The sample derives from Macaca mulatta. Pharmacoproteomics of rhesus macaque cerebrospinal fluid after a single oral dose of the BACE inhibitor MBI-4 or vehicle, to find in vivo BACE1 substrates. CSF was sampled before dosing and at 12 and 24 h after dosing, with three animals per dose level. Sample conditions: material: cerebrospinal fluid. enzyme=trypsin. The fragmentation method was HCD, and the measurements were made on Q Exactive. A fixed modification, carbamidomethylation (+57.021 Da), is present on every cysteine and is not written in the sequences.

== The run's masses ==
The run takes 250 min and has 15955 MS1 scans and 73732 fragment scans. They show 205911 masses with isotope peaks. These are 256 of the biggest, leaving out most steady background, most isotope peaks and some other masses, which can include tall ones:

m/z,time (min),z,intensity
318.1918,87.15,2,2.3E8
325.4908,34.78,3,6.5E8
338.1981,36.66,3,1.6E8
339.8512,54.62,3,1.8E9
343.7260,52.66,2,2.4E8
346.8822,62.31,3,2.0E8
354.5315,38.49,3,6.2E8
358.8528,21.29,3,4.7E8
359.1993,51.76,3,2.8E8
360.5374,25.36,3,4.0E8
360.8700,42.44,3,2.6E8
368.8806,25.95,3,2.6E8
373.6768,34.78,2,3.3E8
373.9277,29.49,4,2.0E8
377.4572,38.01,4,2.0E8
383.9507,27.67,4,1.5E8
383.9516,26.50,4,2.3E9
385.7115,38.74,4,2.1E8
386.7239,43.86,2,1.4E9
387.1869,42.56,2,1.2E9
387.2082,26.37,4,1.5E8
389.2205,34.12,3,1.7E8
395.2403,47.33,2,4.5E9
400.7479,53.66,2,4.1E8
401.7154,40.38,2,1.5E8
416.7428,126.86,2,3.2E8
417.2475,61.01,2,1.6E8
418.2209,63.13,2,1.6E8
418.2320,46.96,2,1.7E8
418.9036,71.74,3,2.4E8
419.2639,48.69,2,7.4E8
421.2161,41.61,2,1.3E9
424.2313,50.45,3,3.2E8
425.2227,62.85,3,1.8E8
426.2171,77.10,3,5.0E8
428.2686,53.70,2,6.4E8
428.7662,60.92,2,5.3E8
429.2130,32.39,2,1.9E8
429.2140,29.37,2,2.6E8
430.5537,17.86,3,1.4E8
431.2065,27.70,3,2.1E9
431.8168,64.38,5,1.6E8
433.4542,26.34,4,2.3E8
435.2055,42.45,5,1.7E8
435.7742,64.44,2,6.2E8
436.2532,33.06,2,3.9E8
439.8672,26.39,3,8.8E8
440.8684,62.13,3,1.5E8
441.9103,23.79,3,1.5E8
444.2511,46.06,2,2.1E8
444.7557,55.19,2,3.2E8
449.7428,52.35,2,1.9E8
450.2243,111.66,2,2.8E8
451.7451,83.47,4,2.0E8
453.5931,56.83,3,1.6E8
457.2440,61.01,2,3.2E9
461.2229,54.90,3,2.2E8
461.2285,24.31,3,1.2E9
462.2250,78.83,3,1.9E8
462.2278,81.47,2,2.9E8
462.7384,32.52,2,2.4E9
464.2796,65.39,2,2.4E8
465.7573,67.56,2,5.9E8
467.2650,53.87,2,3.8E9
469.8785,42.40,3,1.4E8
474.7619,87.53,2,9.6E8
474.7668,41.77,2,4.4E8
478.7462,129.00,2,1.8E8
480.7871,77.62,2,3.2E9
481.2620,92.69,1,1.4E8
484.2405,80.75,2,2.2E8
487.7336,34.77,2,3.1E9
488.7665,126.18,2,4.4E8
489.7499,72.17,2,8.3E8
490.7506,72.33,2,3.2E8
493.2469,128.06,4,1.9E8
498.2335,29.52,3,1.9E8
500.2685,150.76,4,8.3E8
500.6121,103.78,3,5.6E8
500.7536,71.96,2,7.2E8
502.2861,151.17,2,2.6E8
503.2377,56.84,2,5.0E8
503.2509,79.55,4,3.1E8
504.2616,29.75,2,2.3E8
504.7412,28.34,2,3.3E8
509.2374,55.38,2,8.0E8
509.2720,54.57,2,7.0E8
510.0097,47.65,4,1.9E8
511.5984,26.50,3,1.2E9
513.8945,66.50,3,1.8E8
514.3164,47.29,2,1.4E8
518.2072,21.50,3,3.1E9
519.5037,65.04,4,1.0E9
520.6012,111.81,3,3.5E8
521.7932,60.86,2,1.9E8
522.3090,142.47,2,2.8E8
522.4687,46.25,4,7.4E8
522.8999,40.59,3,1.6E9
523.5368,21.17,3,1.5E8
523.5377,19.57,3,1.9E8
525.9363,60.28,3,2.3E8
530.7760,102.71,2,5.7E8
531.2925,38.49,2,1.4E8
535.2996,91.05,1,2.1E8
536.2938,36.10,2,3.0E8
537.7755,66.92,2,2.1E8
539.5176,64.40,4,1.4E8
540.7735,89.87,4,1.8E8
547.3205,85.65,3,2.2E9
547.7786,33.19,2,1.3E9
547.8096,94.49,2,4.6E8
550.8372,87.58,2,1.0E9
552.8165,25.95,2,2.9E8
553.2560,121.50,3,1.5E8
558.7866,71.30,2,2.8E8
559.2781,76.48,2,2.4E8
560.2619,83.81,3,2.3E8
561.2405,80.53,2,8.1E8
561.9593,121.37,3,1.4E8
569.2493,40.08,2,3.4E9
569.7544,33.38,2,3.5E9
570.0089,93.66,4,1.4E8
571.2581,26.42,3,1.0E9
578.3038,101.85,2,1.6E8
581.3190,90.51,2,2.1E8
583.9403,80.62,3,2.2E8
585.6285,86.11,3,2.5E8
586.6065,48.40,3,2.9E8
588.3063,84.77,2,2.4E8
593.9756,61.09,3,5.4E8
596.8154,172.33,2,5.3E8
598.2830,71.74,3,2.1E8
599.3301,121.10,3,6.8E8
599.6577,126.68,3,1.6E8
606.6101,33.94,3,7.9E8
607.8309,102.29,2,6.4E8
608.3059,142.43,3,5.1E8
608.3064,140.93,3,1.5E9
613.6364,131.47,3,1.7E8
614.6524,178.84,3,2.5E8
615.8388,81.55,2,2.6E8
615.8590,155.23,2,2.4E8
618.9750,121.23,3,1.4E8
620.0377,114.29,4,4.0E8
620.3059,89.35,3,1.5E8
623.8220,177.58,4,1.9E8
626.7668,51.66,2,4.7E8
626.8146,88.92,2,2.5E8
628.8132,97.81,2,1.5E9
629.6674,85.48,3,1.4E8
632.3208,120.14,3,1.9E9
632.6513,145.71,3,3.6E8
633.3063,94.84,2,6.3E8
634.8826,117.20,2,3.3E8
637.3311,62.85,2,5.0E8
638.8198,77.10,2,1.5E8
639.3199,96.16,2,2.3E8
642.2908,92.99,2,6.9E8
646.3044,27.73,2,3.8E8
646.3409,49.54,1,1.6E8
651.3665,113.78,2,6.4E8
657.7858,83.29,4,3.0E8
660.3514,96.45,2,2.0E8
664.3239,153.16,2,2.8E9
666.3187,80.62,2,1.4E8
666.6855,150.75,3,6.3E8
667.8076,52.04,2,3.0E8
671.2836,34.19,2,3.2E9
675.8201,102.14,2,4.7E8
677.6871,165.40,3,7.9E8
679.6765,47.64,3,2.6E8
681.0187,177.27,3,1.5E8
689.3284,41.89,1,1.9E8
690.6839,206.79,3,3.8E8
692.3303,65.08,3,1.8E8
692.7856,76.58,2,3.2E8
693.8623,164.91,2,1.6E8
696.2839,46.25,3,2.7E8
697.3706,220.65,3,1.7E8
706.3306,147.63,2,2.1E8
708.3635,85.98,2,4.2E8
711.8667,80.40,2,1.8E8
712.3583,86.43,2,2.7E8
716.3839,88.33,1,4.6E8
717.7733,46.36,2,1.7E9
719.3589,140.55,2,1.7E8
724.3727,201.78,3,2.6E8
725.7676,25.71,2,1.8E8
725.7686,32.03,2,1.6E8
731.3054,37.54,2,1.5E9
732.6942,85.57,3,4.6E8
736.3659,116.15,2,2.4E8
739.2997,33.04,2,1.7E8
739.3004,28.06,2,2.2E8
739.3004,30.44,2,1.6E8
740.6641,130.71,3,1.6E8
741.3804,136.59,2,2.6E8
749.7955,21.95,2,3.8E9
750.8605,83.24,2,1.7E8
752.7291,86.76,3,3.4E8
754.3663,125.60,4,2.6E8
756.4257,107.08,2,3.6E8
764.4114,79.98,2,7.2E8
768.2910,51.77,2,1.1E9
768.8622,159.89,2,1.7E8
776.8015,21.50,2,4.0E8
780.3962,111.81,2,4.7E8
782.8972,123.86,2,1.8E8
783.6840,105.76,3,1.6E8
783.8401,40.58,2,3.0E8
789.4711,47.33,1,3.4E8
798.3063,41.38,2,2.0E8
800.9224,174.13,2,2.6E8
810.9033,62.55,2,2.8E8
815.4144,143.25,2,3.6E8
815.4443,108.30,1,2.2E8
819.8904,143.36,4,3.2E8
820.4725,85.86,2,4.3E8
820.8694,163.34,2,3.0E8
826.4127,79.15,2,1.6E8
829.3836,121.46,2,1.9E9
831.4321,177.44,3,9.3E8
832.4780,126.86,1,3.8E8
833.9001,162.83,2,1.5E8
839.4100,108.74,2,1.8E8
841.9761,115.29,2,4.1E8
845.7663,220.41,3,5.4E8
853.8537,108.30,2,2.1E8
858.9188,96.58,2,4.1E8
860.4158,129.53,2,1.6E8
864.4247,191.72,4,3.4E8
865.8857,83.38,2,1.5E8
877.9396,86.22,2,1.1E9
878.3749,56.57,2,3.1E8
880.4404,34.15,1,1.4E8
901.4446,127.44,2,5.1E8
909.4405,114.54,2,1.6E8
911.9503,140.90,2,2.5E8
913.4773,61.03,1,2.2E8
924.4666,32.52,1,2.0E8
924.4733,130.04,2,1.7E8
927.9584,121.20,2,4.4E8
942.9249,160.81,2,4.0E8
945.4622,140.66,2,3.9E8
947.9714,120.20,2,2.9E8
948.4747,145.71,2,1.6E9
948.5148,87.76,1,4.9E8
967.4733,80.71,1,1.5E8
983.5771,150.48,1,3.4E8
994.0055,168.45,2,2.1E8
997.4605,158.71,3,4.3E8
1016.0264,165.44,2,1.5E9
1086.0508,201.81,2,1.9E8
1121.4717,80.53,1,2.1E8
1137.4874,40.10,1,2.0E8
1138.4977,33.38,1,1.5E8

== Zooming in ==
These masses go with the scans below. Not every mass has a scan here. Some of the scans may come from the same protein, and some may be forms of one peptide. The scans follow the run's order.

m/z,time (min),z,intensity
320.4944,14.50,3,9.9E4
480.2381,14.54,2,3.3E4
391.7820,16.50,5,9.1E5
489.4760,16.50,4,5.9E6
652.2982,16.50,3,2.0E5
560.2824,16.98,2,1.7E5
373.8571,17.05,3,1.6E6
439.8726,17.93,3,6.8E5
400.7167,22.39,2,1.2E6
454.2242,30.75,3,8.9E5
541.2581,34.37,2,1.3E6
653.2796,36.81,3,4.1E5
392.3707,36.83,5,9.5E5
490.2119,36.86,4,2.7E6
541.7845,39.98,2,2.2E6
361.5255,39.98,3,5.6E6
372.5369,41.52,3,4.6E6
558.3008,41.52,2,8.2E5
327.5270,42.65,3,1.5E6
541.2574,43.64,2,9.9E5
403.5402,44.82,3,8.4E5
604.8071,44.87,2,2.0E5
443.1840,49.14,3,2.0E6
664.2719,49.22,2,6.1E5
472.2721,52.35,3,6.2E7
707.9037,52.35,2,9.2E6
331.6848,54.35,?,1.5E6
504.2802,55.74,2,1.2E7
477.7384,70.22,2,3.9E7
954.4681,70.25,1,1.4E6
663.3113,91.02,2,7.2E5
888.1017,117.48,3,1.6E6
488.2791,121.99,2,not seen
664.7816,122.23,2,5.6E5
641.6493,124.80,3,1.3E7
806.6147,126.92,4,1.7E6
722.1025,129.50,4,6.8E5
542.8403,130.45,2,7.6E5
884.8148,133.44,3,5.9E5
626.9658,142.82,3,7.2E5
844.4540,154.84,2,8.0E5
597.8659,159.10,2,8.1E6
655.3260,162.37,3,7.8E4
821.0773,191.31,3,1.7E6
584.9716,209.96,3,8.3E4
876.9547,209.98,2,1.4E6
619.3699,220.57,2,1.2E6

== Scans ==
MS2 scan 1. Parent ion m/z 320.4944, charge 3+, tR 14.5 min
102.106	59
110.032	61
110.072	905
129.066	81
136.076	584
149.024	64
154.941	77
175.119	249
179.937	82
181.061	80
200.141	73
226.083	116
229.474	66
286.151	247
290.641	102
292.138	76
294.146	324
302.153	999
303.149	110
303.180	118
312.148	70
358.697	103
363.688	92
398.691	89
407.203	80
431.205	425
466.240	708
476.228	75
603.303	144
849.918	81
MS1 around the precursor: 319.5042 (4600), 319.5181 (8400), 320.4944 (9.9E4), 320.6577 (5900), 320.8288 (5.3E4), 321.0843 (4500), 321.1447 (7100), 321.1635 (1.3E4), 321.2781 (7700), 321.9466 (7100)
Best candidate: ENIHYQR
Probability: 99%
From: Contactin-1 (CNTN1, G7N6Q4)
Annotated peaks: imm(H) 110.072, imm(Y) 136.076, y_1 175.119, b_2-H2O 226.083, y_2-NH3 286.151, y_4++ 302.153, y_2 303.180, y_5++ 358.697, y_6-NH3++ 407.203, y_3 466.240, b_4-H2O 476.228, y_4 603.303

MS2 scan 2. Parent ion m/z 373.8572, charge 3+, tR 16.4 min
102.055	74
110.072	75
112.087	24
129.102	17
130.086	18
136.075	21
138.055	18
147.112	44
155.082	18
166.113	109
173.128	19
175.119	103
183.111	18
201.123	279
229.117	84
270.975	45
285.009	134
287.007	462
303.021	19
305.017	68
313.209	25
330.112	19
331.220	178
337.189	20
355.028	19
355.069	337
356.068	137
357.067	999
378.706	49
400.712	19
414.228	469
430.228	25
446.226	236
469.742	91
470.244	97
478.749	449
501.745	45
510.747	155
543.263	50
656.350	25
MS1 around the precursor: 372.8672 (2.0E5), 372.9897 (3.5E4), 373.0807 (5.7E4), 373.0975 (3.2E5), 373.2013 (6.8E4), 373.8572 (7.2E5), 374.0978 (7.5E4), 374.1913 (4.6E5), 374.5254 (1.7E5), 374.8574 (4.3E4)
Best candidate: VEAM(+15.99)LNDRR
Probability: 99%
From: Amyloid-beta A4 protein (EGK_13348, A0A8J8XRV9)
Annotated peaks: imm(E) 102.055, imm(R-NH3) 112.087, y_2++ 166.113, y_1 175.119, a_2 201.123, b_2 229.117, y_2-H2O 313.209, y_2 331.220, y_5++ 337.189, y_7-CH4SO++ 414.228, y_7++ 446.226, y_8-CH4SO++ 478.749, y_8-H2O++ 501.745, y_8++ 510.747, y_4-NH3 543.263, y_5-NH3 656.350

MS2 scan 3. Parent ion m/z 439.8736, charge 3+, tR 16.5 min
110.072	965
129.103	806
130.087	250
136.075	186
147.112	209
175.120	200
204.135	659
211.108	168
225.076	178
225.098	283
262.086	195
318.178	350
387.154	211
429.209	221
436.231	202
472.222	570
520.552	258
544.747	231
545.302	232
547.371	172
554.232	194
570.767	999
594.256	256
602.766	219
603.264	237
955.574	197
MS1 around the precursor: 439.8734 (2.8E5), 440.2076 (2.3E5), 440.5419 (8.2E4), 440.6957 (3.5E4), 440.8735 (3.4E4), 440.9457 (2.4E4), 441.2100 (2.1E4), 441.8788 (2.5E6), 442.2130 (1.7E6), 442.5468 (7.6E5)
Best candidate: LNM(+15.99)HM(+15.99)NVQNGK
Probability: 99%
From: Amyloid-beta A4 protein (EGK_13348, A0A8J8XRV9)
Annotated peaks: imm(H) 110.072, y_1-H2O 129.103, y_1-NH3 130.087, y_1 147.112, y_2 204.135, b_2-NH3 211.108, NM(+15.99) internal 262.086, y_3 318.178, b_6++ 387.154, y_4-NH3 429.209, y_8++ 472.222, y_5 545.302, y_10-NH3++ 594.256, y_10++ 602.766, y_10++ isotope 603.264

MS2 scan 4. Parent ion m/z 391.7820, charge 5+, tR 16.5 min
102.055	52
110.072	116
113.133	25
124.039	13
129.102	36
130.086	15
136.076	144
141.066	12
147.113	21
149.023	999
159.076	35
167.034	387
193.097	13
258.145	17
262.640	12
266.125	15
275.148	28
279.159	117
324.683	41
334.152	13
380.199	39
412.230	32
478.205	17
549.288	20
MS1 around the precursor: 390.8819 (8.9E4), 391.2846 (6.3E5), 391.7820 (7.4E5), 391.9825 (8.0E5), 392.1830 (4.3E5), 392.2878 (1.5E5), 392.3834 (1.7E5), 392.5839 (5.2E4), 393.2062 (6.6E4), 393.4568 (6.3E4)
Best candidate: DAEFRHDSGYEVHHQK
Probability: 90%
From: Amyloid-beta A4 protein (EGK_13348, A0A8J8XRV9)
Annotated peaks: imm(E) 102.055, imm(H) 110.072, y_1-H2O 129.102, y_1-NH3 130.086, imm(Y) 136.076, y_1 147.113, a_2 159.076, y_2-NH3 258.145, y_4++ 275.148, y_5++ 324.683, y_6-H2O++ 380.199, y_3 412.230, y_4 549.288

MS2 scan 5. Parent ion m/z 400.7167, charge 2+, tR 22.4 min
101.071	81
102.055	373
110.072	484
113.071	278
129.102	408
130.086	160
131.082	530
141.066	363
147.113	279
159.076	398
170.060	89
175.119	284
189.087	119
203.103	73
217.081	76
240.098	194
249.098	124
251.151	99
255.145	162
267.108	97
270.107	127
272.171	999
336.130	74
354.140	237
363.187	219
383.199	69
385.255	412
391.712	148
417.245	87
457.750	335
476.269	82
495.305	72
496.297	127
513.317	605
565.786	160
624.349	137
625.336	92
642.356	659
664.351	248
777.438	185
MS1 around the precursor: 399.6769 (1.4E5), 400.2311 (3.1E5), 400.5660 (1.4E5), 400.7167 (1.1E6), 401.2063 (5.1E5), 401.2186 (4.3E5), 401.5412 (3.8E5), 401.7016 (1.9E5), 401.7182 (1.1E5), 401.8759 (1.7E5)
Best candidate: GTEQLPR
Probability: 98%
From: Ig-like domain-containing protein (H9H2V9)
Annotated peaks: imm(Q) 101.071, imm(E) 102.055, a_2 131.082, b_2-H2O 141.066, b_2 159.076, y_1 175.119, y_2-NH3 255.145, b_3-H2O 270.107, y_2 272.171, y_3 385.255, precursor-H2O++ 391.712, y_4-H2O 495.305, y_4 513.317, y_5-H2O 624.349, y_5-NH3 625.336, y_5 642.356
Probable co-eluting peptide: ASEHLSTLSEK (3+), giving y_1 147.113, y_3 363.187, y_4 476.269, y_6 664.351, y_7 777.438

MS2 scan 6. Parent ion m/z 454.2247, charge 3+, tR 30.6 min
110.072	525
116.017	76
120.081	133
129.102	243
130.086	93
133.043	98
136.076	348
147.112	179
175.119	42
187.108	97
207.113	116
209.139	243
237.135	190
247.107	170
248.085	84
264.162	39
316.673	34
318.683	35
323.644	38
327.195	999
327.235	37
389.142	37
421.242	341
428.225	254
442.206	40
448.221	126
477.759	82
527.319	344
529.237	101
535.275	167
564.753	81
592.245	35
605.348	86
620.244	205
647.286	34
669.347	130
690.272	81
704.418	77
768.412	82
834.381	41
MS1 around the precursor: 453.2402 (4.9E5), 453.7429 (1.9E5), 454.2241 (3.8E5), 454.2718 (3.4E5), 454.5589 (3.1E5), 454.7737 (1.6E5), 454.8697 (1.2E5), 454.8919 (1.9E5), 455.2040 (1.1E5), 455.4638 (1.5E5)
Best candidate: QYDVSDPQRPR
Probability: 99%
From: Methanethiol oxidase (SELENBP1, I2CVY8)
Annotated peaks: imm(Y) 136.076, y_1 175.119, y_5-NH3++ 318.683, y_5++ 327.195, b_3-H2O 389.142, y_7++ 428.225, precursor-H2O+++ 448.221, y_8++ 477.759, y_9++ 535.275, b_6-H2O 690.272, y_6 768.412

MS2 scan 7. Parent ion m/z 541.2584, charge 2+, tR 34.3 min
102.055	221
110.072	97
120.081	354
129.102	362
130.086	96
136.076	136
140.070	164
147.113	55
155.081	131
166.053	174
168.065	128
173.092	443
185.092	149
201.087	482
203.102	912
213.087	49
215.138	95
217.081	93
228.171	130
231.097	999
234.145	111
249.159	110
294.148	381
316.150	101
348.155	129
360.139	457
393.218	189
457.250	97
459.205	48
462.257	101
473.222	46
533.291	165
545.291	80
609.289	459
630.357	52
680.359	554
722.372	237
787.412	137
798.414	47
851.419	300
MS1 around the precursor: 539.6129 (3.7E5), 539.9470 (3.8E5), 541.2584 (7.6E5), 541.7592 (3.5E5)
Best candidate: TEEISEVKM(+15.99)
Probability: 99%
From: Amyloid-beta A4 protein (EGK_13348, A0A8J8XRV9)
Annotated peaks: imm(E) 102.055, y_1 166.053, a_2 203.102, b_2-H2O 213.087, SE internal 217.081, VK internal 228.171, b_2 231.097, y_2 294.148, SEV internal 316.150, b_3 360.139, y_3 393.218, EEIS internal 459.205, b_4 473.222, y_5-CH4SO 545.291, y_5 609.289, y_6 722.372, y_7 851.419

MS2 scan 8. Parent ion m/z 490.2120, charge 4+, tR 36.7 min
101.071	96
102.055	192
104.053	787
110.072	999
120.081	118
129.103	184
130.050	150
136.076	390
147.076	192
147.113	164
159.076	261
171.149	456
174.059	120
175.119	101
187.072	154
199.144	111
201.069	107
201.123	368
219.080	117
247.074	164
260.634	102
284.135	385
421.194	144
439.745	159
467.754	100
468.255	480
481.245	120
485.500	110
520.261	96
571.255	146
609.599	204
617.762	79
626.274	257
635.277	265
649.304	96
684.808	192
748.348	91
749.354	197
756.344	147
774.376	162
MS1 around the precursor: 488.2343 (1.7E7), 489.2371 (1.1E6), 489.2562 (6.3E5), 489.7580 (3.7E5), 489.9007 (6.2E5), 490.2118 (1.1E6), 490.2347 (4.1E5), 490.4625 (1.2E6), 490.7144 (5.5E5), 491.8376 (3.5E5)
Best candidate: MDAEFRHDSGYEVHHQ
Probability: 99%
From: Amyloid-beta A4 protein (EGK_13348, A0A8J8XRV9)
Annotated peaks: imm(Q) 101.071, imm(E) 102.055, imm(M) 104.053, imm(H) 110.072, imm(F) 120.081, y_1-NH3 130.050, imm(Y) 136.076, y_1 147.076, DA-CO internal 159.076, DA internal 187.072, a_2 219.080, b_2 247.074, y_4++ 260.634, y_2 284.135, y_3 421.194, y_4 520.261, y_14+++ 571.255, y_15+++ 609.599, y_5 649.304, y_12++ 756.344

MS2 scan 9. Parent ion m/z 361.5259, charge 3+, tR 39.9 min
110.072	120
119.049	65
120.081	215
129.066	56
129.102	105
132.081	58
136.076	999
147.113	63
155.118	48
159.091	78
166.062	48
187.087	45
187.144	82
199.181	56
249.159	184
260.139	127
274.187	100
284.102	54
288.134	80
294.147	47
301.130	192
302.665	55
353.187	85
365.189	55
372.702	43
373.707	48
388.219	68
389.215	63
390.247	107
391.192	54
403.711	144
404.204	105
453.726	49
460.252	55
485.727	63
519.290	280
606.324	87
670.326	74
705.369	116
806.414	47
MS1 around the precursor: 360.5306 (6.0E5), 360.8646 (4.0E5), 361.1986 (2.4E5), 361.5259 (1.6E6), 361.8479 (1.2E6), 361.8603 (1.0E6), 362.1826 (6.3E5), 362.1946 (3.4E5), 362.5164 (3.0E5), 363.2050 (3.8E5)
Best candidate: YLTWESRK
Probability: 99%
From: Ig-like domain-containing protein (H9H2V9)
Annotated peaks: y_1-H2O 129.102, imm(Y) 136.076, y_1 147.113, imm(W) 159.091, a_2 249.159, TW-CO internal 260.139, TW internal 288.134, y_5++ 353.187, y_3 390.247, y_6++ 403.711, y_7++ 460.252, y_4 519.290, y_5 705.369, y_6 806.414

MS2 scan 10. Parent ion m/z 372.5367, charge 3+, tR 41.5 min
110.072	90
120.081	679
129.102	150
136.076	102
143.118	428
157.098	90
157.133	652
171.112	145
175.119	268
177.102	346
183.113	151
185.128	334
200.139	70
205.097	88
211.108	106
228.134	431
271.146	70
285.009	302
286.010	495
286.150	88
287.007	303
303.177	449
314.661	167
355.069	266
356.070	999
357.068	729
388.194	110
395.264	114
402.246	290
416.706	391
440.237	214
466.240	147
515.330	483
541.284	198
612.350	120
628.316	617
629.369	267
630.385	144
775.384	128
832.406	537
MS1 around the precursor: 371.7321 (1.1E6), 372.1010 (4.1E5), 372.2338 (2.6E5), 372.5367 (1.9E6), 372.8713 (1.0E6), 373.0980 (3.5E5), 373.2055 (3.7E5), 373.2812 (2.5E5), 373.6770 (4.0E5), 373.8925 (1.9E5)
Best candidate: LAVGFSTHQR
Probability: 99%
From: Neurexin-2 (NRXN2, F6Z7U0)
Annotated peaks: imm(H) 110.072, imm(F) 120.081, VG-CO internal 129.102, AV-CO internal 143.118, VG internal 157.098, a_2 157.133, AV internal 171.112, y_1 175.119, GF-CO internal 177.102, b_2 185.128, GF internal 205.097, AVG internal 228.134, y_4++ 271.146, y_2-NH3 286.150, y_2 303.177, y_5++ 314.661, y_6++ 388.194, y_7++ 416.706, y_3 440.237, y_8++ 466.240, y_4 541.284, y_5 628.316, y_6 775.384, y_7 832.406

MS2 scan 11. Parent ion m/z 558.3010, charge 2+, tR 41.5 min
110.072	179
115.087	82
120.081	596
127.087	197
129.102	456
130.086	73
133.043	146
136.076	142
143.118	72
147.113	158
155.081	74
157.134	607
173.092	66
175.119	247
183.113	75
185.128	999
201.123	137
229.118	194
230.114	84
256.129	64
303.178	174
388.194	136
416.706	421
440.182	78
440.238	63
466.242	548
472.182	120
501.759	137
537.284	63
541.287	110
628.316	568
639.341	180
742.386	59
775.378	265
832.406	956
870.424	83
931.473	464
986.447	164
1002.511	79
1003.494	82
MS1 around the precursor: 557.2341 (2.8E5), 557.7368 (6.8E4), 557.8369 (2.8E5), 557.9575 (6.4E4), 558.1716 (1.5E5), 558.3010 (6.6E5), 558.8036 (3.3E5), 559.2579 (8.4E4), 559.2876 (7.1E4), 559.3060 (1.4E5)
Same neutral mass as scan 10, in a different charge state and at about the same time. Shared peaks include that scan's y_3, y_4, y_5, y_6, y_6++, y_7, y_7++ and y_8++.
Best candidate: LAVGFSTHQR
Probability: 99%
From: Neurexin-2 (NRXN2, F6Z7U0)
Annotated peaks: imm(H) 110.072, imm(F) 120.081, a_2 157.134, y_1 175.119, b_2 185.128, y_2 303.178, y_6++ 388.194, y_7++ 416.706, y_3 440.238, y_8++ 466.242, y_9++ 501.759, y_4 541.287, y_5 628.316, y_6 775.378, y_7 832.406, y_8 931.473, y_9 1002.511

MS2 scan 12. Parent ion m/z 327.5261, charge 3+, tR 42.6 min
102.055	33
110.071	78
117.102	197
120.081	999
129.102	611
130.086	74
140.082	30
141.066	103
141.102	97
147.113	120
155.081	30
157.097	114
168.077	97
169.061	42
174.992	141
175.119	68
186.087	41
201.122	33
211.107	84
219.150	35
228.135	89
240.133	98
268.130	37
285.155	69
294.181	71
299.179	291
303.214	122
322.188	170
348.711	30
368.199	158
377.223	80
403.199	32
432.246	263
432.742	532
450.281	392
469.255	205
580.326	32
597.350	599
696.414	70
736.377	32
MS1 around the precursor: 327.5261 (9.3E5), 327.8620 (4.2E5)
Best candidate: VQGVFFRK
Probability: 99%
From: Acylphosphatase (ACYP1, H9EWH1)
Annotated peaks: imm(F) 120.081, y_1-H2O 129.102, y_1-NH3 130.086, y_1 147.113, GV internal 157.097, QG internal 186.087, b_2-NH3 211.107, b_2 228.135, b_3-NH3 268.130, b_3 285.155, y_4++ 299.179, y_2 303.214, y_5++ 348.711, y_6++ 377.223, y_7-NH3++ 432.742, y_3 450.281, y_4-NH3 580.326, y_4 597.350, y_5 696.414

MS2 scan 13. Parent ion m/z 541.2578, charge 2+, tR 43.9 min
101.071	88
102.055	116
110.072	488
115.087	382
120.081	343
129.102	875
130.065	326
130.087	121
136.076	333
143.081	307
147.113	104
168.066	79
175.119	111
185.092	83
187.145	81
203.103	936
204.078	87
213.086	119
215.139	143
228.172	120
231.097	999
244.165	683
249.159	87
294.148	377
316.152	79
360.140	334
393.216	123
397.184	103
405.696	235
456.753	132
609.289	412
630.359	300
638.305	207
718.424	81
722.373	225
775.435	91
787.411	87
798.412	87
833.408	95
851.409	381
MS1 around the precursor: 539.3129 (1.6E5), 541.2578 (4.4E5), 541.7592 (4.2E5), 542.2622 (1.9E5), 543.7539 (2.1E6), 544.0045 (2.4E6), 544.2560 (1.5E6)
The same precursor as scan 7, but 10 min later. The peaks in common include that scan's b_2, b_3, y_2, y_3, y_5, y_6 and y_7.
Best candidate: TEEISEVKM(+15.99)
Probability: 99%
From: Amyloid-beta A4 protein (EGK_13348, A0A8J8XRV9)
Annotated peaks: imm(E) 102.055, a_2 203.103, b_2-H2O 213.086, b_2 231.097, y_2 294.148, SEV internal 316.152, b_3 360.140, y_3 393.216, y_5 609.289, y_6 722.373, y_7-H2O 833.408, y_7 851.409

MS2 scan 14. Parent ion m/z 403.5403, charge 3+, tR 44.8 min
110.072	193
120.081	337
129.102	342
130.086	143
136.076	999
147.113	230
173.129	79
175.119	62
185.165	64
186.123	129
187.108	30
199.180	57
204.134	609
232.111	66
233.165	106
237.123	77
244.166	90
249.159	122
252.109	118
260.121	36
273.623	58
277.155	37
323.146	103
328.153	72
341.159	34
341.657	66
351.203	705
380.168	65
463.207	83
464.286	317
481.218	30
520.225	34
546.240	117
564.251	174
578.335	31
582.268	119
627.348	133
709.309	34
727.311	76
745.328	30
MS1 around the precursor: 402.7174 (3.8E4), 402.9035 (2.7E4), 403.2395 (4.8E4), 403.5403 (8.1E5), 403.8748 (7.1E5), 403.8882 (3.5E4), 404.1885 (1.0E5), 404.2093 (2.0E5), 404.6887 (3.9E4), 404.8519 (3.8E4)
Best candidate: GGHAGTTYIFGK
Probability: 99%
From: a variant or close relative of Neurexin-2 (NRXN2, F6Z7U0)
Annotated peaks: imm(H) 110.072, imm(F) 120.081, y_1-H2O 129.102, y_1-NH3 130.086, imm(Y) 136.076, y_1 147.113, y_2-H2O 186.123, y_2-NH3 187.108, y_2 204.134, YI-CO internal 249.159, b_3 252.109, YI internal 277.155, b_4 323.146, y_3 351.203, b_5 380.168, b_6-H2O 463.207, y_4 464.286, b_6 481.218, b_7-H2O 564.251, b_7 582.268, y_5 627.348, b_8-H2O 727.311, b_8 745.328

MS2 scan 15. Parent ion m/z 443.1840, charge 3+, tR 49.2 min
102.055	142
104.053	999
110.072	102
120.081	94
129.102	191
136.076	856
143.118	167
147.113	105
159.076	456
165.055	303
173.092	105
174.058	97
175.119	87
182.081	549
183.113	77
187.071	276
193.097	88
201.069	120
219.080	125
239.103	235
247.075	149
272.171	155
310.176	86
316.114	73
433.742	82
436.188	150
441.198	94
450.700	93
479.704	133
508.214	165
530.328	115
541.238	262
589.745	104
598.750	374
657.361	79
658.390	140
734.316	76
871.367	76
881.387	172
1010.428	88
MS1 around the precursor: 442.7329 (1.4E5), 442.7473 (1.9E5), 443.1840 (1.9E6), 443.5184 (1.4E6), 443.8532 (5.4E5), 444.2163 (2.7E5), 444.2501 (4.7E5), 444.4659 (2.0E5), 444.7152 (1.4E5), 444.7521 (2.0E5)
Best candidate: MDAEFRHDSGY
Probability: 99%
From: Amyloid-beta A4 protein (EGK_13348, A0A8J8XRV9)
Annotated peaks: imm(E) 102.055, imm(M) 104.053, imm(H) 110.072, imm(F) 120.081, imm(Y) 136.076, DA-CO internal 159.076, y_1 182.081, DA internal 187.071, a_2 219.080, y_2 239.103, b_2 247.075, DAE internal 316.114, y_7++ 441.198, y_9++ 541.238, y_10-H2O++ 589.745, y_10++ 598.750, y_6 734.316, y_7 881.387, y_8 1010.428

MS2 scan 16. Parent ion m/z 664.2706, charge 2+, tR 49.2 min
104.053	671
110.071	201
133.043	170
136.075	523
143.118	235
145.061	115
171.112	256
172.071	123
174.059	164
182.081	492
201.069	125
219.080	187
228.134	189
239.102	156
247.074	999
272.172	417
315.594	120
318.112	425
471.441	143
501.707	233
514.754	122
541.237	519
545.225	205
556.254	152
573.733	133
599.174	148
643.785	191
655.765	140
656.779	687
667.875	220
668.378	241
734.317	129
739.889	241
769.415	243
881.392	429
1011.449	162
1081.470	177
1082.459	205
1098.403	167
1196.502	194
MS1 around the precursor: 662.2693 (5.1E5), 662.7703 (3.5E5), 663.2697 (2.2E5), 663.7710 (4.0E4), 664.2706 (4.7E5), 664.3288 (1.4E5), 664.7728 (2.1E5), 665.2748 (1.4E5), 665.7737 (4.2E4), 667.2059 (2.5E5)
The same neutral mass as scan 15, at another charge and at about the same time. Recurring here: scan 15's b_2, y_1, y_2, y_6, y_7 and y_9++.
Best candidate: MDAEFRHDSGY
Probability: 99%
From: Amyloid-beta A4 protein (EGK_13348, A0A8J8XRV9)
Annotated peaks: imm(M) 104.053, imm(H) 110.071, imm(Y) 136.075, SG internal 145.061, y_1 182.081, a_2 219.080, y_2 239.102, b_2 247.074, b_3 318.112, b_8++ 501.707, y_9++ 541.237, b_9++ 545.225, b_10++ 573.733, precursor-NH3++ 655.765, y_6 734.317, y_7 881.392, y_9 1081.470, y_10 1196.502

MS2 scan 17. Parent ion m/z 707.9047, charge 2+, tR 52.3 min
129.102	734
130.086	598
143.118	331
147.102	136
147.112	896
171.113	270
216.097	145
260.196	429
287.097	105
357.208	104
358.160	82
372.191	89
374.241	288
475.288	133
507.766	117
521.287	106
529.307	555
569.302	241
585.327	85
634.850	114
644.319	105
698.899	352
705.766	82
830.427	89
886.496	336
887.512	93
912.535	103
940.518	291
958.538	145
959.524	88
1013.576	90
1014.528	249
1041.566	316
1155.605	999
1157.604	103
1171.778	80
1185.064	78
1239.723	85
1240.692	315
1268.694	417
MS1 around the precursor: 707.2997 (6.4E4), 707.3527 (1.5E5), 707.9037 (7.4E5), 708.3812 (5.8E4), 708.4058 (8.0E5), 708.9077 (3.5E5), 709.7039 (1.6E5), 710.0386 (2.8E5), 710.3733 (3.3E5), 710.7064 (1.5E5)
Best candidate: GLTTRPGSGLTNIK
Probability: 90%
From: Amyloid-beta A4 protein (EGK_13348, A0A8J8XRV9)
Annotated peaks: y_1-H2O 129.102, y_1-NH3 130.086, a_2 143.118, y_1 147.112, b_2 171.113, TN internal 216.097, y_2 260.196, y_3-NH3 357.208, y_3 374.241, y_4 475.288, b_11++ 521.287, b_5 529.307, b_12-H2O++ 569.302, b_13++ 634.850, precursor-H2O++ 698.899, y_9 886.496, b_10 940.518, a_11 1013.576, b_11 1041.566, b_12 1155.605, a_13 1240.692, b_13 1268.694

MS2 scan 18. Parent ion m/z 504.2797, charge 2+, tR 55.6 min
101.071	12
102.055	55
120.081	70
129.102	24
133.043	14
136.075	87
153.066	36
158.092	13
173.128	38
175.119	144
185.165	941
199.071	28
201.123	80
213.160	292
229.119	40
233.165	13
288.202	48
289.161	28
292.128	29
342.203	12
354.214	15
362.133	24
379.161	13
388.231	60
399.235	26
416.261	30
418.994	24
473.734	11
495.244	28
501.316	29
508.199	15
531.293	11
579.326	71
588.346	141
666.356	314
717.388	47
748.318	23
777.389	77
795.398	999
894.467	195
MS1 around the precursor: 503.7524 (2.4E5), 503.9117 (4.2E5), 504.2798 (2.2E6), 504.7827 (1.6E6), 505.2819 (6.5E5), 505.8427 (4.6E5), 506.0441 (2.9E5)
Best candidate: IVESYQIR
Probability: 99%
From: Contactin-1 (CNTN1, G7N6Q4)
Annotated peaks: imm(Q) 101.071, imm(E) 102.055, imm(Y) 136.075, y_1-NH3 158.092, y_1 175.119, a_2 185.165, VE-CO internal 201.123, b_2 213.160, VE internal 229.119, y_2 288.202, YQ internal 292.128, b_3 342.203, SYQ internal 379.161, y_3-NH3 399.235, y_3 416.261, ESYQ internal 508.199, y_4 579.326, y_5 666.356, y_6-H2O 777.389, y_6 795.398, y_7 894.467

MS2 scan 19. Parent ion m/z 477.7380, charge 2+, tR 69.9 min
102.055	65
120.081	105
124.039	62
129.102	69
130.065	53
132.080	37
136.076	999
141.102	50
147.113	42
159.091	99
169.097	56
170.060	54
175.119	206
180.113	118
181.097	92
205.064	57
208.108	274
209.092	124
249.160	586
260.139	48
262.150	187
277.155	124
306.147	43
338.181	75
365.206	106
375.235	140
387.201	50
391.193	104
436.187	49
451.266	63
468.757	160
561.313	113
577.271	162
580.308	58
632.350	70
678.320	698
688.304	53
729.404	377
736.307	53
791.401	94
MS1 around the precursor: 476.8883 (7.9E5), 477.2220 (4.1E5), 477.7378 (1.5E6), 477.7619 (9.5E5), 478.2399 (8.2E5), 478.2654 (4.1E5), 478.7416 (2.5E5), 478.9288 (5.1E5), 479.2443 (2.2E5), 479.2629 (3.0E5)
Compared with scan 9, the neutral mass is about 128.09 Da lighter. Shifted by that mass: scan 9's y_3 to 262.150 (y_2 here), y_4 to 391.193 (y_3 here), y_5 to 577.271 (y_4 here), y_6 to 678.320 (y_5 here).
Best candidate: YLTWESR
Probability: 99%
From: Ig-like domain-containing protein (H9H2V9)
Annotated peaks: imm(E) 102.055, imm(Y) 136.076, imm(W) 159.091, y_1 175.119, a_2 249.160, y_2 262.150, b_2 277.155, y_6-H2O++ 387.201, y_3 391.193, y_4 577.271, y_5 678.320, y_6 791.401

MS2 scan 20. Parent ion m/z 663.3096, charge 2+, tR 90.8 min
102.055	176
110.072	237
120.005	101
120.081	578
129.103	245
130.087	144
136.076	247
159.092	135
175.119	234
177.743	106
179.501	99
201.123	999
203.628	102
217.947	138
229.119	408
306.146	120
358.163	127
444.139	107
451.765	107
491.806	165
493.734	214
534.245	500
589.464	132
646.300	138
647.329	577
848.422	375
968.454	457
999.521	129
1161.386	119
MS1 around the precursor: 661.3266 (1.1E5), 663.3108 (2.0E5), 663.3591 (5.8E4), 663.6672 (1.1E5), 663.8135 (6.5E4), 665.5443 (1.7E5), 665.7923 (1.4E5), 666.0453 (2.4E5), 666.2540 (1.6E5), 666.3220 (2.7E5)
Best candidate: DLEGTYLCQAR
Probability: 99%
From: Intercellular adhesion molecule 1 (ICAM1, Q5NKV6)
Annotated peaks: imm(E) 102.055, imm(Y) 136.076, y_1 175.119, a_2 201.123, b_2 229.119, b_3 358.163, y_4 534.245, y_5 647.329, y_8 968.454

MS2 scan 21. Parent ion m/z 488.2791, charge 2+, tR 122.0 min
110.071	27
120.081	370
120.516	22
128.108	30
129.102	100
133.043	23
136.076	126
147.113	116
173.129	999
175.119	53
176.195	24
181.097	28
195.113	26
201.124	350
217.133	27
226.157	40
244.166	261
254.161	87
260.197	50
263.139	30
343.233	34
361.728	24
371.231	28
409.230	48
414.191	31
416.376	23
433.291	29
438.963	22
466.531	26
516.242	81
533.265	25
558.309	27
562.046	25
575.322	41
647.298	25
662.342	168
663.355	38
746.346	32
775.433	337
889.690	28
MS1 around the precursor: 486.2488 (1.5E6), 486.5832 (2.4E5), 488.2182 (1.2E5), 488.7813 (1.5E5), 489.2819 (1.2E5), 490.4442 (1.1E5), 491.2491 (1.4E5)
Best candidate: SILSWELK
Probability: 98%
From: Interferon alpha/beta receptor 2 (IFNAR2, A0A5F8APC2)
Annotated peaks: y_1-H2O 129.102, y_1 147.113, a_2 173.129, b_2 201.124, y_2 260.197, y_3-H2O 371.231, LSWE internal 516.242, y_4 575.322, y_6 775.433

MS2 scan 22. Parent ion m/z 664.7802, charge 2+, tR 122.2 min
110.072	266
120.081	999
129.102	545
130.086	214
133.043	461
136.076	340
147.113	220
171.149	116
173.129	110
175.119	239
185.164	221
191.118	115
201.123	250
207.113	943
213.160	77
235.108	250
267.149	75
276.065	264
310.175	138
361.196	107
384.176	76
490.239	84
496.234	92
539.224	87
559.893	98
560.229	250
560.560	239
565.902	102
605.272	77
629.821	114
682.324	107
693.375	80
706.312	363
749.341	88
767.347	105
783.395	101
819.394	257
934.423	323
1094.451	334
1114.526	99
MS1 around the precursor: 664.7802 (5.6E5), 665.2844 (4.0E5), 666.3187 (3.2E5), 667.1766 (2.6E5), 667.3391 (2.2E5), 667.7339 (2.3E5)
Best candidate: SFCDLTDEWR
Probability: 99%
From: Interferon alpha/beta receptor 2 (IFNAR2, A0A5F8APC2)
Annotated peaks: imm(F) 120.081, imm(C(cam)) 133.043, y_1 175.119, a_2 207.113, b_2 235.108, CD internal 276.065, y_2 361.196, y_3 490.239, y_8-NH3++ 539.224, y_4 605.272, y_5 706.312, y_6 819.394, y_7 934.423, y_8 1094.451

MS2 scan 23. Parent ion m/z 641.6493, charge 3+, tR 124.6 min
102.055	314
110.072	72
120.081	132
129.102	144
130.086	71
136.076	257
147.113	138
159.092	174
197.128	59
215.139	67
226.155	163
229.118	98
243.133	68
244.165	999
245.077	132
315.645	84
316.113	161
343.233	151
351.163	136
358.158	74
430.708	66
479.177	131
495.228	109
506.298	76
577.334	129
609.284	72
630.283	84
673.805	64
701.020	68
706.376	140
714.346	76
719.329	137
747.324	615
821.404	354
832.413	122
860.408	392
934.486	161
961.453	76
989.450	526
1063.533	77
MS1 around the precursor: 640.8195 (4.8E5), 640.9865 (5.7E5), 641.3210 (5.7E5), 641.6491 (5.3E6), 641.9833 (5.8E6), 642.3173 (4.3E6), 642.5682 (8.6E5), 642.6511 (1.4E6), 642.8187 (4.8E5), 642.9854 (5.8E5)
Best candidate: none found

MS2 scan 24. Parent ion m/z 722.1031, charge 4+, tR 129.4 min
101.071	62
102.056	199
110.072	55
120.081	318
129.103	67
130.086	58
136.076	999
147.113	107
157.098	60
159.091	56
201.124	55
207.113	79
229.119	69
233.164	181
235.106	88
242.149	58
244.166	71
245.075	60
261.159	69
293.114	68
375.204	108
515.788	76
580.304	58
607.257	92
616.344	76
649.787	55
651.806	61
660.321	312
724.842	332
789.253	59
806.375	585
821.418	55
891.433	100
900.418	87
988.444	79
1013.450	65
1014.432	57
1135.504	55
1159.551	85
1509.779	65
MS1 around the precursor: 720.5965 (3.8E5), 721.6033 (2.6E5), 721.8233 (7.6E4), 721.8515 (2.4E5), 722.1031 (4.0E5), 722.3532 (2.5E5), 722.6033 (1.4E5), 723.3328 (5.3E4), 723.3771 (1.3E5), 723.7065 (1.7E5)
Best candidate: IFNIQLEDEGIYECEAENIRGKDK with an M+2 precursor
Probability: 99%
From: Contactin-1 (CNTN1, G7N6Q4)
Annotated peaks: imm(Q) 101.071, imm(E) 102.056, imm(F) 120.081, y_1-H2O 129.103, y_1-NH3 130.086, imm(Y) 136.076, y_1 147.113, a_2 233.164, IQ internal 242.149, ED internal 245.075, b_2 261.159, YE internal 293.114, b_3 375.204, y_9++ 515.788, y_10++ 580.304, b_5 616.344, y_11-NH3++ 651.806, y_11++ 660.321, y_12++ 724.842, y_13++ 806.375, y_15++ 891.433, y_17++ 1013.450, b_10 1159.551

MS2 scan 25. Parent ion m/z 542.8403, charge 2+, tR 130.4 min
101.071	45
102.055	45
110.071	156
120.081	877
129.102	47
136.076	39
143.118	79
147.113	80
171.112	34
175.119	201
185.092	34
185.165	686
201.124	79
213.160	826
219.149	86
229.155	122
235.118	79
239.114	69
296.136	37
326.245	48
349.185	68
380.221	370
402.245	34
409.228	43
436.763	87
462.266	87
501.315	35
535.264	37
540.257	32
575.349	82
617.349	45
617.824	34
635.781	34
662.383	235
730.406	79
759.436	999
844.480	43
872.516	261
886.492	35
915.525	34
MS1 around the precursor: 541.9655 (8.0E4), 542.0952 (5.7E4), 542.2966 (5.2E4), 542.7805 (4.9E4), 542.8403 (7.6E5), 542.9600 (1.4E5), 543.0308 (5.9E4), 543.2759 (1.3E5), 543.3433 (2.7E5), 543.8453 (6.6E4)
Best candidate: LVLPSLISSR
Probability: 99%
From: Methanethiol oxidase (SELENBP1, I2CVY8)
Annotated peaks: y_1 175.119, PS internal 185.092, a_2 185.165, SL internal 201.124, b_2 213.160, b_3 326.245, y_3 349.185, y_7++ 380.221, y_8++ 436.763, y_4 462.266, y_5 575.349, y_6 662.383, y_7 759.436, y_8 872.516

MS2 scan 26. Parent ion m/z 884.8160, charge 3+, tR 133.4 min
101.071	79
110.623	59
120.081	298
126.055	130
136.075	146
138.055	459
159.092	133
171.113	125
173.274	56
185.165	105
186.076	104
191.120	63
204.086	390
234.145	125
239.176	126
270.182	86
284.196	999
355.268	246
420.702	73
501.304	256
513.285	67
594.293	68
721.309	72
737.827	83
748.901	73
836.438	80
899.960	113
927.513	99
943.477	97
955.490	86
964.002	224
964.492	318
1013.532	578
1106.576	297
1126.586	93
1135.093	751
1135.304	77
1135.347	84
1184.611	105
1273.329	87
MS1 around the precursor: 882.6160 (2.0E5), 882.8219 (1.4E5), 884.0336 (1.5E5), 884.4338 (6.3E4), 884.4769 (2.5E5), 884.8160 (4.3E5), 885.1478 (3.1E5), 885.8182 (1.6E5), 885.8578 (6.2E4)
Best candidate: LGLVGWVQNTDRGTVQGQLQGPISK with an M+1 precursor
Probability: 90%
From: Acylphosphatase (ACYP1, H9EWH1)
Annotated peaks: imm(Q) 101.071, imm(W) 159.092, b_2 171.113, y_2 234.145, GLV internal 270.182, b_3 284.196, y_5 501.304, y_17++ 899.960, y_9 927.513, b_18++ 955.490, y_18++ 964.002, y_19++ 1013.532, y_20++ 1106.576, y_21-NH3++ 1126.586, y_21++ 1135.093, y_22++ 1184.611

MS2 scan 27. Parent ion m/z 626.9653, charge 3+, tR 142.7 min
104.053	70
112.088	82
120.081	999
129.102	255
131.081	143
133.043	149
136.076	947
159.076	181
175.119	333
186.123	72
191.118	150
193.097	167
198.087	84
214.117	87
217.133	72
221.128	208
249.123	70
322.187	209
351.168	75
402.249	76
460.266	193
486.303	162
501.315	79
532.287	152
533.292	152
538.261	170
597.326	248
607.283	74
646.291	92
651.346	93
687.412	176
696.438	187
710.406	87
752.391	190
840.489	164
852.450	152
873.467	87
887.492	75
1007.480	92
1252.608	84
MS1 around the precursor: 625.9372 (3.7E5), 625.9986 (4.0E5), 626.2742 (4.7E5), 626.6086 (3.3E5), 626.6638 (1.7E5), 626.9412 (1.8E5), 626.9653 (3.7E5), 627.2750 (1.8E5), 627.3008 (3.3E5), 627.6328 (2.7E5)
Best candidate: ASGYTFTDYYLHWVR
Probability: 99%
From: Ig-like domain-containing protein (A0A5F7ZWI2)
Annotated peaks: imm(R-NH3) 112.088, imm(F) 120.081, a_2 131.081, imm(Y) 136.076, b_2 159.076, y_1 175.119, b_3-H2O 198.087, TF-CO internal 221.128, TF internal 249.123, y_3 460.266, y_4 597.326, y_5 710.406, y_6 873.467, y_9 1252.608

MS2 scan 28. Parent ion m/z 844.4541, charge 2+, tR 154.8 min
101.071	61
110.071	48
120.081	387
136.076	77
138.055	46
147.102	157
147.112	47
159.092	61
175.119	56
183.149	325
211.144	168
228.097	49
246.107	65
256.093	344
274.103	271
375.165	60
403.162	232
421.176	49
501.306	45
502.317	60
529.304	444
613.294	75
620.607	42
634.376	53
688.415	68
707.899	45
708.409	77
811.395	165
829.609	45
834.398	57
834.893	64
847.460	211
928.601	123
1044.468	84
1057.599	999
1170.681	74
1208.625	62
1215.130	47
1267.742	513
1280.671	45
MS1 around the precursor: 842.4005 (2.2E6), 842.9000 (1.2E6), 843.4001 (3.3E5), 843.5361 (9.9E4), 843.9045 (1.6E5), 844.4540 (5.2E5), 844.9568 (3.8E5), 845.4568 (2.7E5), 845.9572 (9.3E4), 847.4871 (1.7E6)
Best candidate: DGTFPLPIGQSVTVTR
Probability: 90%
From: Intercellular adhesion molecule 1 (ICAM1, Q5NKV6)
Annotated peaks: imm(Q) 101.071, imm(F) 120.081, y_1 175.119, PL-CO internal 183.149, PL internal 211.144, a_3 246.107, b_3-H2O 256.093, b_3 274.103, b_4-H2O 403.162, b_4 421.176, y_10++ 529.304, b_6-H2O 613.294, y_12++ 634.376, y_13++ 707.899, y_8 847.460, y_10 1057.599, y_11 1170.681, y_12 1267.742

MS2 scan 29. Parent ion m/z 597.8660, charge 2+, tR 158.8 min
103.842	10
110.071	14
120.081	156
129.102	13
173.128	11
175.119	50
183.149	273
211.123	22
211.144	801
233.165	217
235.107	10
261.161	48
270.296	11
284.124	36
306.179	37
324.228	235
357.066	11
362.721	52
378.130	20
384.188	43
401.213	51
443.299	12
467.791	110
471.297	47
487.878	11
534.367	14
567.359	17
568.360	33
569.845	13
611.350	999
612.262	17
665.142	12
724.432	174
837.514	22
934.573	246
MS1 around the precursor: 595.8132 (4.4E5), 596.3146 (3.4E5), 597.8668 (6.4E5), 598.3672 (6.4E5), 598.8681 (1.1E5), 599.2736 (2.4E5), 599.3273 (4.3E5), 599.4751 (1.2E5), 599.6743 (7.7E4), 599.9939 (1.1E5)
Best candidate: FIPLIPIPER
Probability: 99%
From: Contactin-1 (CNTN1, G7N6Q4)
Annotated peaks: imm(F) 120.081, y_1 175.119, IP-CO internal 183.149, IP internal 211.144, a_2 233.165, b_2 261.161, y_5++ 306.179, IPL internal 324.228, y_6++ 362.721, y_3-NH3 384.188, y_3 401.213, a_4 443.299, y_8++ 467.791, b_4 471.297, PLIPI internal 534.367, y_5 611.350, y_6 724.432, y_7 837.514, y_8 934.573

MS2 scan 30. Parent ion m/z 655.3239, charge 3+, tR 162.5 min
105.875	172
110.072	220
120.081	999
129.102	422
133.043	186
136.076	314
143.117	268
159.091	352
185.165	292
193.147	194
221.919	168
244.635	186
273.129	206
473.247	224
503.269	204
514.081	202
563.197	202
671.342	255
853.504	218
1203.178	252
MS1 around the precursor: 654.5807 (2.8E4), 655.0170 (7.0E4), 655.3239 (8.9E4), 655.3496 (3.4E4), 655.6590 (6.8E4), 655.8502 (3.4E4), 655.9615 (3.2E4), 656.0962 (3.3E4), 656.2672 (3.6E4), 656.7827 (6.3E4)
Best candidate: unknown

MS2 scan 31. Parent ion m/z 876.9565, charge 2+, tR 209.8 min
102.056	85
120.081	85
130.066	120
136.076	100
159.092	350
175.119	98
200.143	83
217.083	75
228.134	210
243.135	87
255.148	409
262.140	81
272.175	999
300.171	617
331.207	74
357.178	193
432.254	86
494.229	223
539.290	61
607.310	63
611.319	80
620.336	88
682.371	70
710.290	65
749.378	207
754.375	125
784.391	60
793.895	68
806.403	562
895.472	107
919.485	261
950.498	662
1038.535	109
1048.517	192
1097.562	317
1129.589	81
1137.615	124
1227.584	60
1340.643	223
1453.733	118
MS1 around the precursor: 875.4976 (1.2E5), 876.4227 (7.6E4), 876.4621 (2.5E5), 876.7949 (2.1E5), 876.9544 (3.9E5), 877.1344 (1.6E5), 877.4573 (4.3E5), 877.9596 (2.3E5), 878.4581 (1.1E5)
Best candidate: WLLNEFPVFITMDK
Probability: 99%
From: Contactin-1 (CNTN1, G7N6Q4)
Annotated peaks: imm(E) 102.056, imm(F) 120.081, imm(W) 159.092, LN internal 228.134, y_2 262.140, a_2 272.175, b_2 300.171, LNE internal 357.178, y_4 494.229, y_5 607.310, y_6 754.375, y_8 950.498, y_9 1097.562, b_9-NH3 1129.589, y_11 1340.643, y_12 1453.733

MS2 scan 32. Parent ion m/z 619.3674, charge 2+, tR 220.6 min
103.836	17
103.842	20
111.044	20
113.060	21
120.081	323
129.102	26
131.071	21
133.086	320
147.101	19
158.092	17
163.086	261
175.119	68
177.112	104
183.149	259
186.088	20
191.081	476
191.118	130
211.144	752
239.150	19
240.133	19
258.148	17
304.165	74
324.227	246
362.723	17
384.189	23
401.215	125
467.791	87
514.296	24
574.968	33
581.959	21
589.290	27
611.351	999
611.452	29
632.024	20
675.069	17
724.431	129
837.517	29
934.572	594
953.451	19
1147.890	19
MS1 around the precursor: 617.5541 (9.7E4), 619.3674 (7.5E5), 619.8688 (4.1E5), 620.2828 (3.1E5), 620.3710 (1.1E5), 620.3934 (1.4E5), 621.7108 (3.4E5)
Against scan 29, the neutral mass is about 43.00 Da heavier. Shared peaks include that scan's y_1, y_5, y_6++ and y_8++. Moved by the same mass: scan 29's b_2 to 304.165, b_4 to 514.296.
Best candidate: (+43.01)-FIPLIPIPER
Probability: 90%
From: Contactin-1 (CNTN1, G7N6Q4)
Annotated peaks: imm(F) 120.081, y_1-NH3 158.092, a_1 163.086, y_1 175.119, IP-CO internal 183.149, b_1 191.081, IP internal 211.144, b_2 304.165, IPL internal 324.227, y_6++ 362.723, y_3-NH3 384.189, b_3 401.215, y_8++ 467.791, b_4 514.296, y_5 611.351, b_6 724.431, b_7 837.517, b_8 934.572

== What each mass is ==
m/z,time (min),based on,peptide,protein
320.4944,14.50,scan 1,ENIHYQR,CNTN1
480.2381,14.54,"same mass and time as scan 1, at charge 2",ENIHYQR,CNTN1
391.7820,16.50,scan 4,DAEFRHDSGYEVHHQK,Amyloid-beta A4 protein (A0A8J8XRV9)
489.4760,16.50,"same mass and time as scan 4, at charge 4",DAEFRHDSGYEVHHQK,Amyloid-beta A4 protein (A0A8J8XRV9)
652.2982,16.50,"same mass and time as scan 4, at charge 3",DAEFRHDSGYEVHHQK,Amyloid-beta A4 protein (A0A8J8XRV9)
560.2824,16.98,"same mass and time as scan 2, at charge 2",VEAM(+15.99)LNDRR,Amyloid-beta A4 protein (A0A8J8XRV9)
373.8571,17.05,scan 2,VEAM(+15.99)LNDRR,Amyloid-beta A4 protein (A0A8J8XRV9)
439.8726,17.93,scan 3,LNM(+15.99)HM(+15.99)NVQNGK,Amyloid-beta A4 protein (A0A8J8XRV9)
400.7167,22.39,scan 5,GTEQLPR,Ig-like domain-containing protein (H9H2V9)
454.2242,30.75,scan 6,QYDVSDPQRPR,SELENBP1
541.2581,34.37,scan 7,TEEISEVKM(+15.99),Amyloid-beta A4 protein (A0A8J8XRV9)
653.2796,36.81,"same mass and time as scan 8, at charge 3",MDAEFRHDSGYEVHHQ,Amyloid-beta A4 protein (A0A8J8XRV9)
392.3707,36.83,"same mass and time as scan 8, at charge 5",MDAEFRHDSGYEVHHQ,Amyloid-beta A4 protein (A0A8J8XRV9)
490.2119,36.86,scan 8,MDAEFRHDSGYEVHHQ,Amyloid-beta A4 protein (A0A8J8XRV9)
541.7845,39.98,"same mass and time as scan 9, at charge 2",YLTWESRK,Ig-like domain-containing protein (H9H2V9)
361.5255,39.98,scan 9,YLTWESRK,Ig-like domain-containing protein (H9H2V9)
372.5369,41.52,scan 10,LAVGFSTHQR,NRXN2
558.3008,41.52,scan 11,LAVGFSTHQR,NRXN2
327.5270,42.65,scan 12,VQGVFFRK,ACYP1
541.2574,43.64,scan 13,TEEISEVKM(+15.99),Amyloid-beta A4 protein (A0A8J8XRV9)
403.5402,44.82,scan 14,GGHAGTTYIFGK,a variant or close relative of NRXN2
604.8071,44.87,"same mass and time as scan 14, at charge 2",GGHAGTTYIFGK,a variant or close relative of NRXN2
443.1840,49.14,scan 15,MDAEFRHDSGY,Amyloid-beta A4 protein (A0A8J8XRV9)
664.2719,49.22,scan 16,MDAEFRHDSGY,Amyloid-beta A4 protein (A0A8J8XRV9)
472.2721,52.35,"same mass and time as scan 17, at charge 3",GLTTRPGSGLTNIK,Amyloid-beta A4 protein (A0A8J8XRV9)
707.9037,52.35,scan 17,GLTTRPGSGLTNIK,Amyloid-beta A4 protein (A0A8J8XRV9)
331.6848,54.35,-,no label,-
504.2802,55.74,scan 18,IVESYQIR,CNTN1
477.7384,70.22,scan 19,YLTWESR,Ig-like domain-containing protein (H9H2V9)
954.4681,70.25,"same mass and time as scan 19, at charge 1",YLTWESR,Ig-like domain-containing protein (H9H2V9)
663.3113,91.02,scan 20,DLEGTYLCQAR,ICAM1
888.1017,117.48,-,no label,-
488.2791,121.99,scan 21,SILSWELK,IFNAR2
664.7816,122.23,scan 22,SFCDLTDEWR,IFNAR2
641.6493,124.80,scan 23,no label,-
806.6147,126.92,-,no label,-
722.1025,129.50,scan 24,IFNIQLEDEGIYECEAENIRGKDK with an M+2 precursor,CNTN1
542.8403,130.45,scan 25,LVLPSLISSR,SELENBP1
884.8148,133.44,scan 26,LGLVGWVQNTDRGTVQGQLQGPISK with an M+1 precursor,ACYP1
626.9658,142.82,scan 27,ASGYTFTDYYLHWVR,Ig-like domain-containing protein (A0A5F7ZWI2)
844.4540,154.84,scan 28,DGTFPLPIGQSVTVTR,ICAM1
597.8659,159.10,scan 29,FIPLIPIPER,CNTN1
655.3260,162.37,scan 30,no label,-
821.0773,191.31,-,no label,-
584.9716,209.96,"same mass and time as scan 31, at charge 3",WLLNEFPVFITMDK,CNTN1
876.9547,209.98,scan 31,WLLNEFPVFITMDK,CNTN1
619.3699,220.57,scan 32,(+43.01)-FIPLIPIPER,CNTN1

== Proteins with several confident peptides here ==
- Scans 1, 18, 24, 29, 31 and 32: 5 peptides of Contactin-1 (CNTN1, G7N6Q4). These scans cover residues 172-185, 226-235, 297-320, 552-558 and 836-843 of its 1018 residues.
- Scans 2, 3, 4, 7, 8, 13, 15, 16 and 17: 7 peptides of Amyloid-beta A4 protein (EGK_13348, A0A8J8XRV9). These scans cover residues 41-51, 461-469 and 649-687 of its 770 residues.
- Scans 5, 9 and 19: 3 peptides of Ig-like domain-containing protein (H9H2V9). These scans cover residues 267-273 and 276-283 of its 404 residues.
- Scans 6 and 25: 2 peptides of Methanethiol oxidase (SELENBP1, I2CVY8). These scans cover residues 94-103 and 334-344 of its 472 residues.
- Scans 10, 11 and 14: 2 peptides of Neurexin-2 (NRXN2, F6Z7U0) or of its close relatives.
- Scans 12 and 26: 2 peptides of Acylphosphatase (ACYP1, H9EWH1). These scans cover residues 18-25 and 34-58 of its 99 residues.
- Scans 20 and 28: 2 peptides of Intercellular adhesion molecule 1 (ICAM1, Q5NKV6). These scans cover residues 434-460 of its 532 residues.
- Scans 21 and 22: 2 peptides of Interferon alpha/beta receptor 2 (IFNAR2, A0A5F8APC2). These scans cover residues 218-225 and 259-268 of its 684 residues.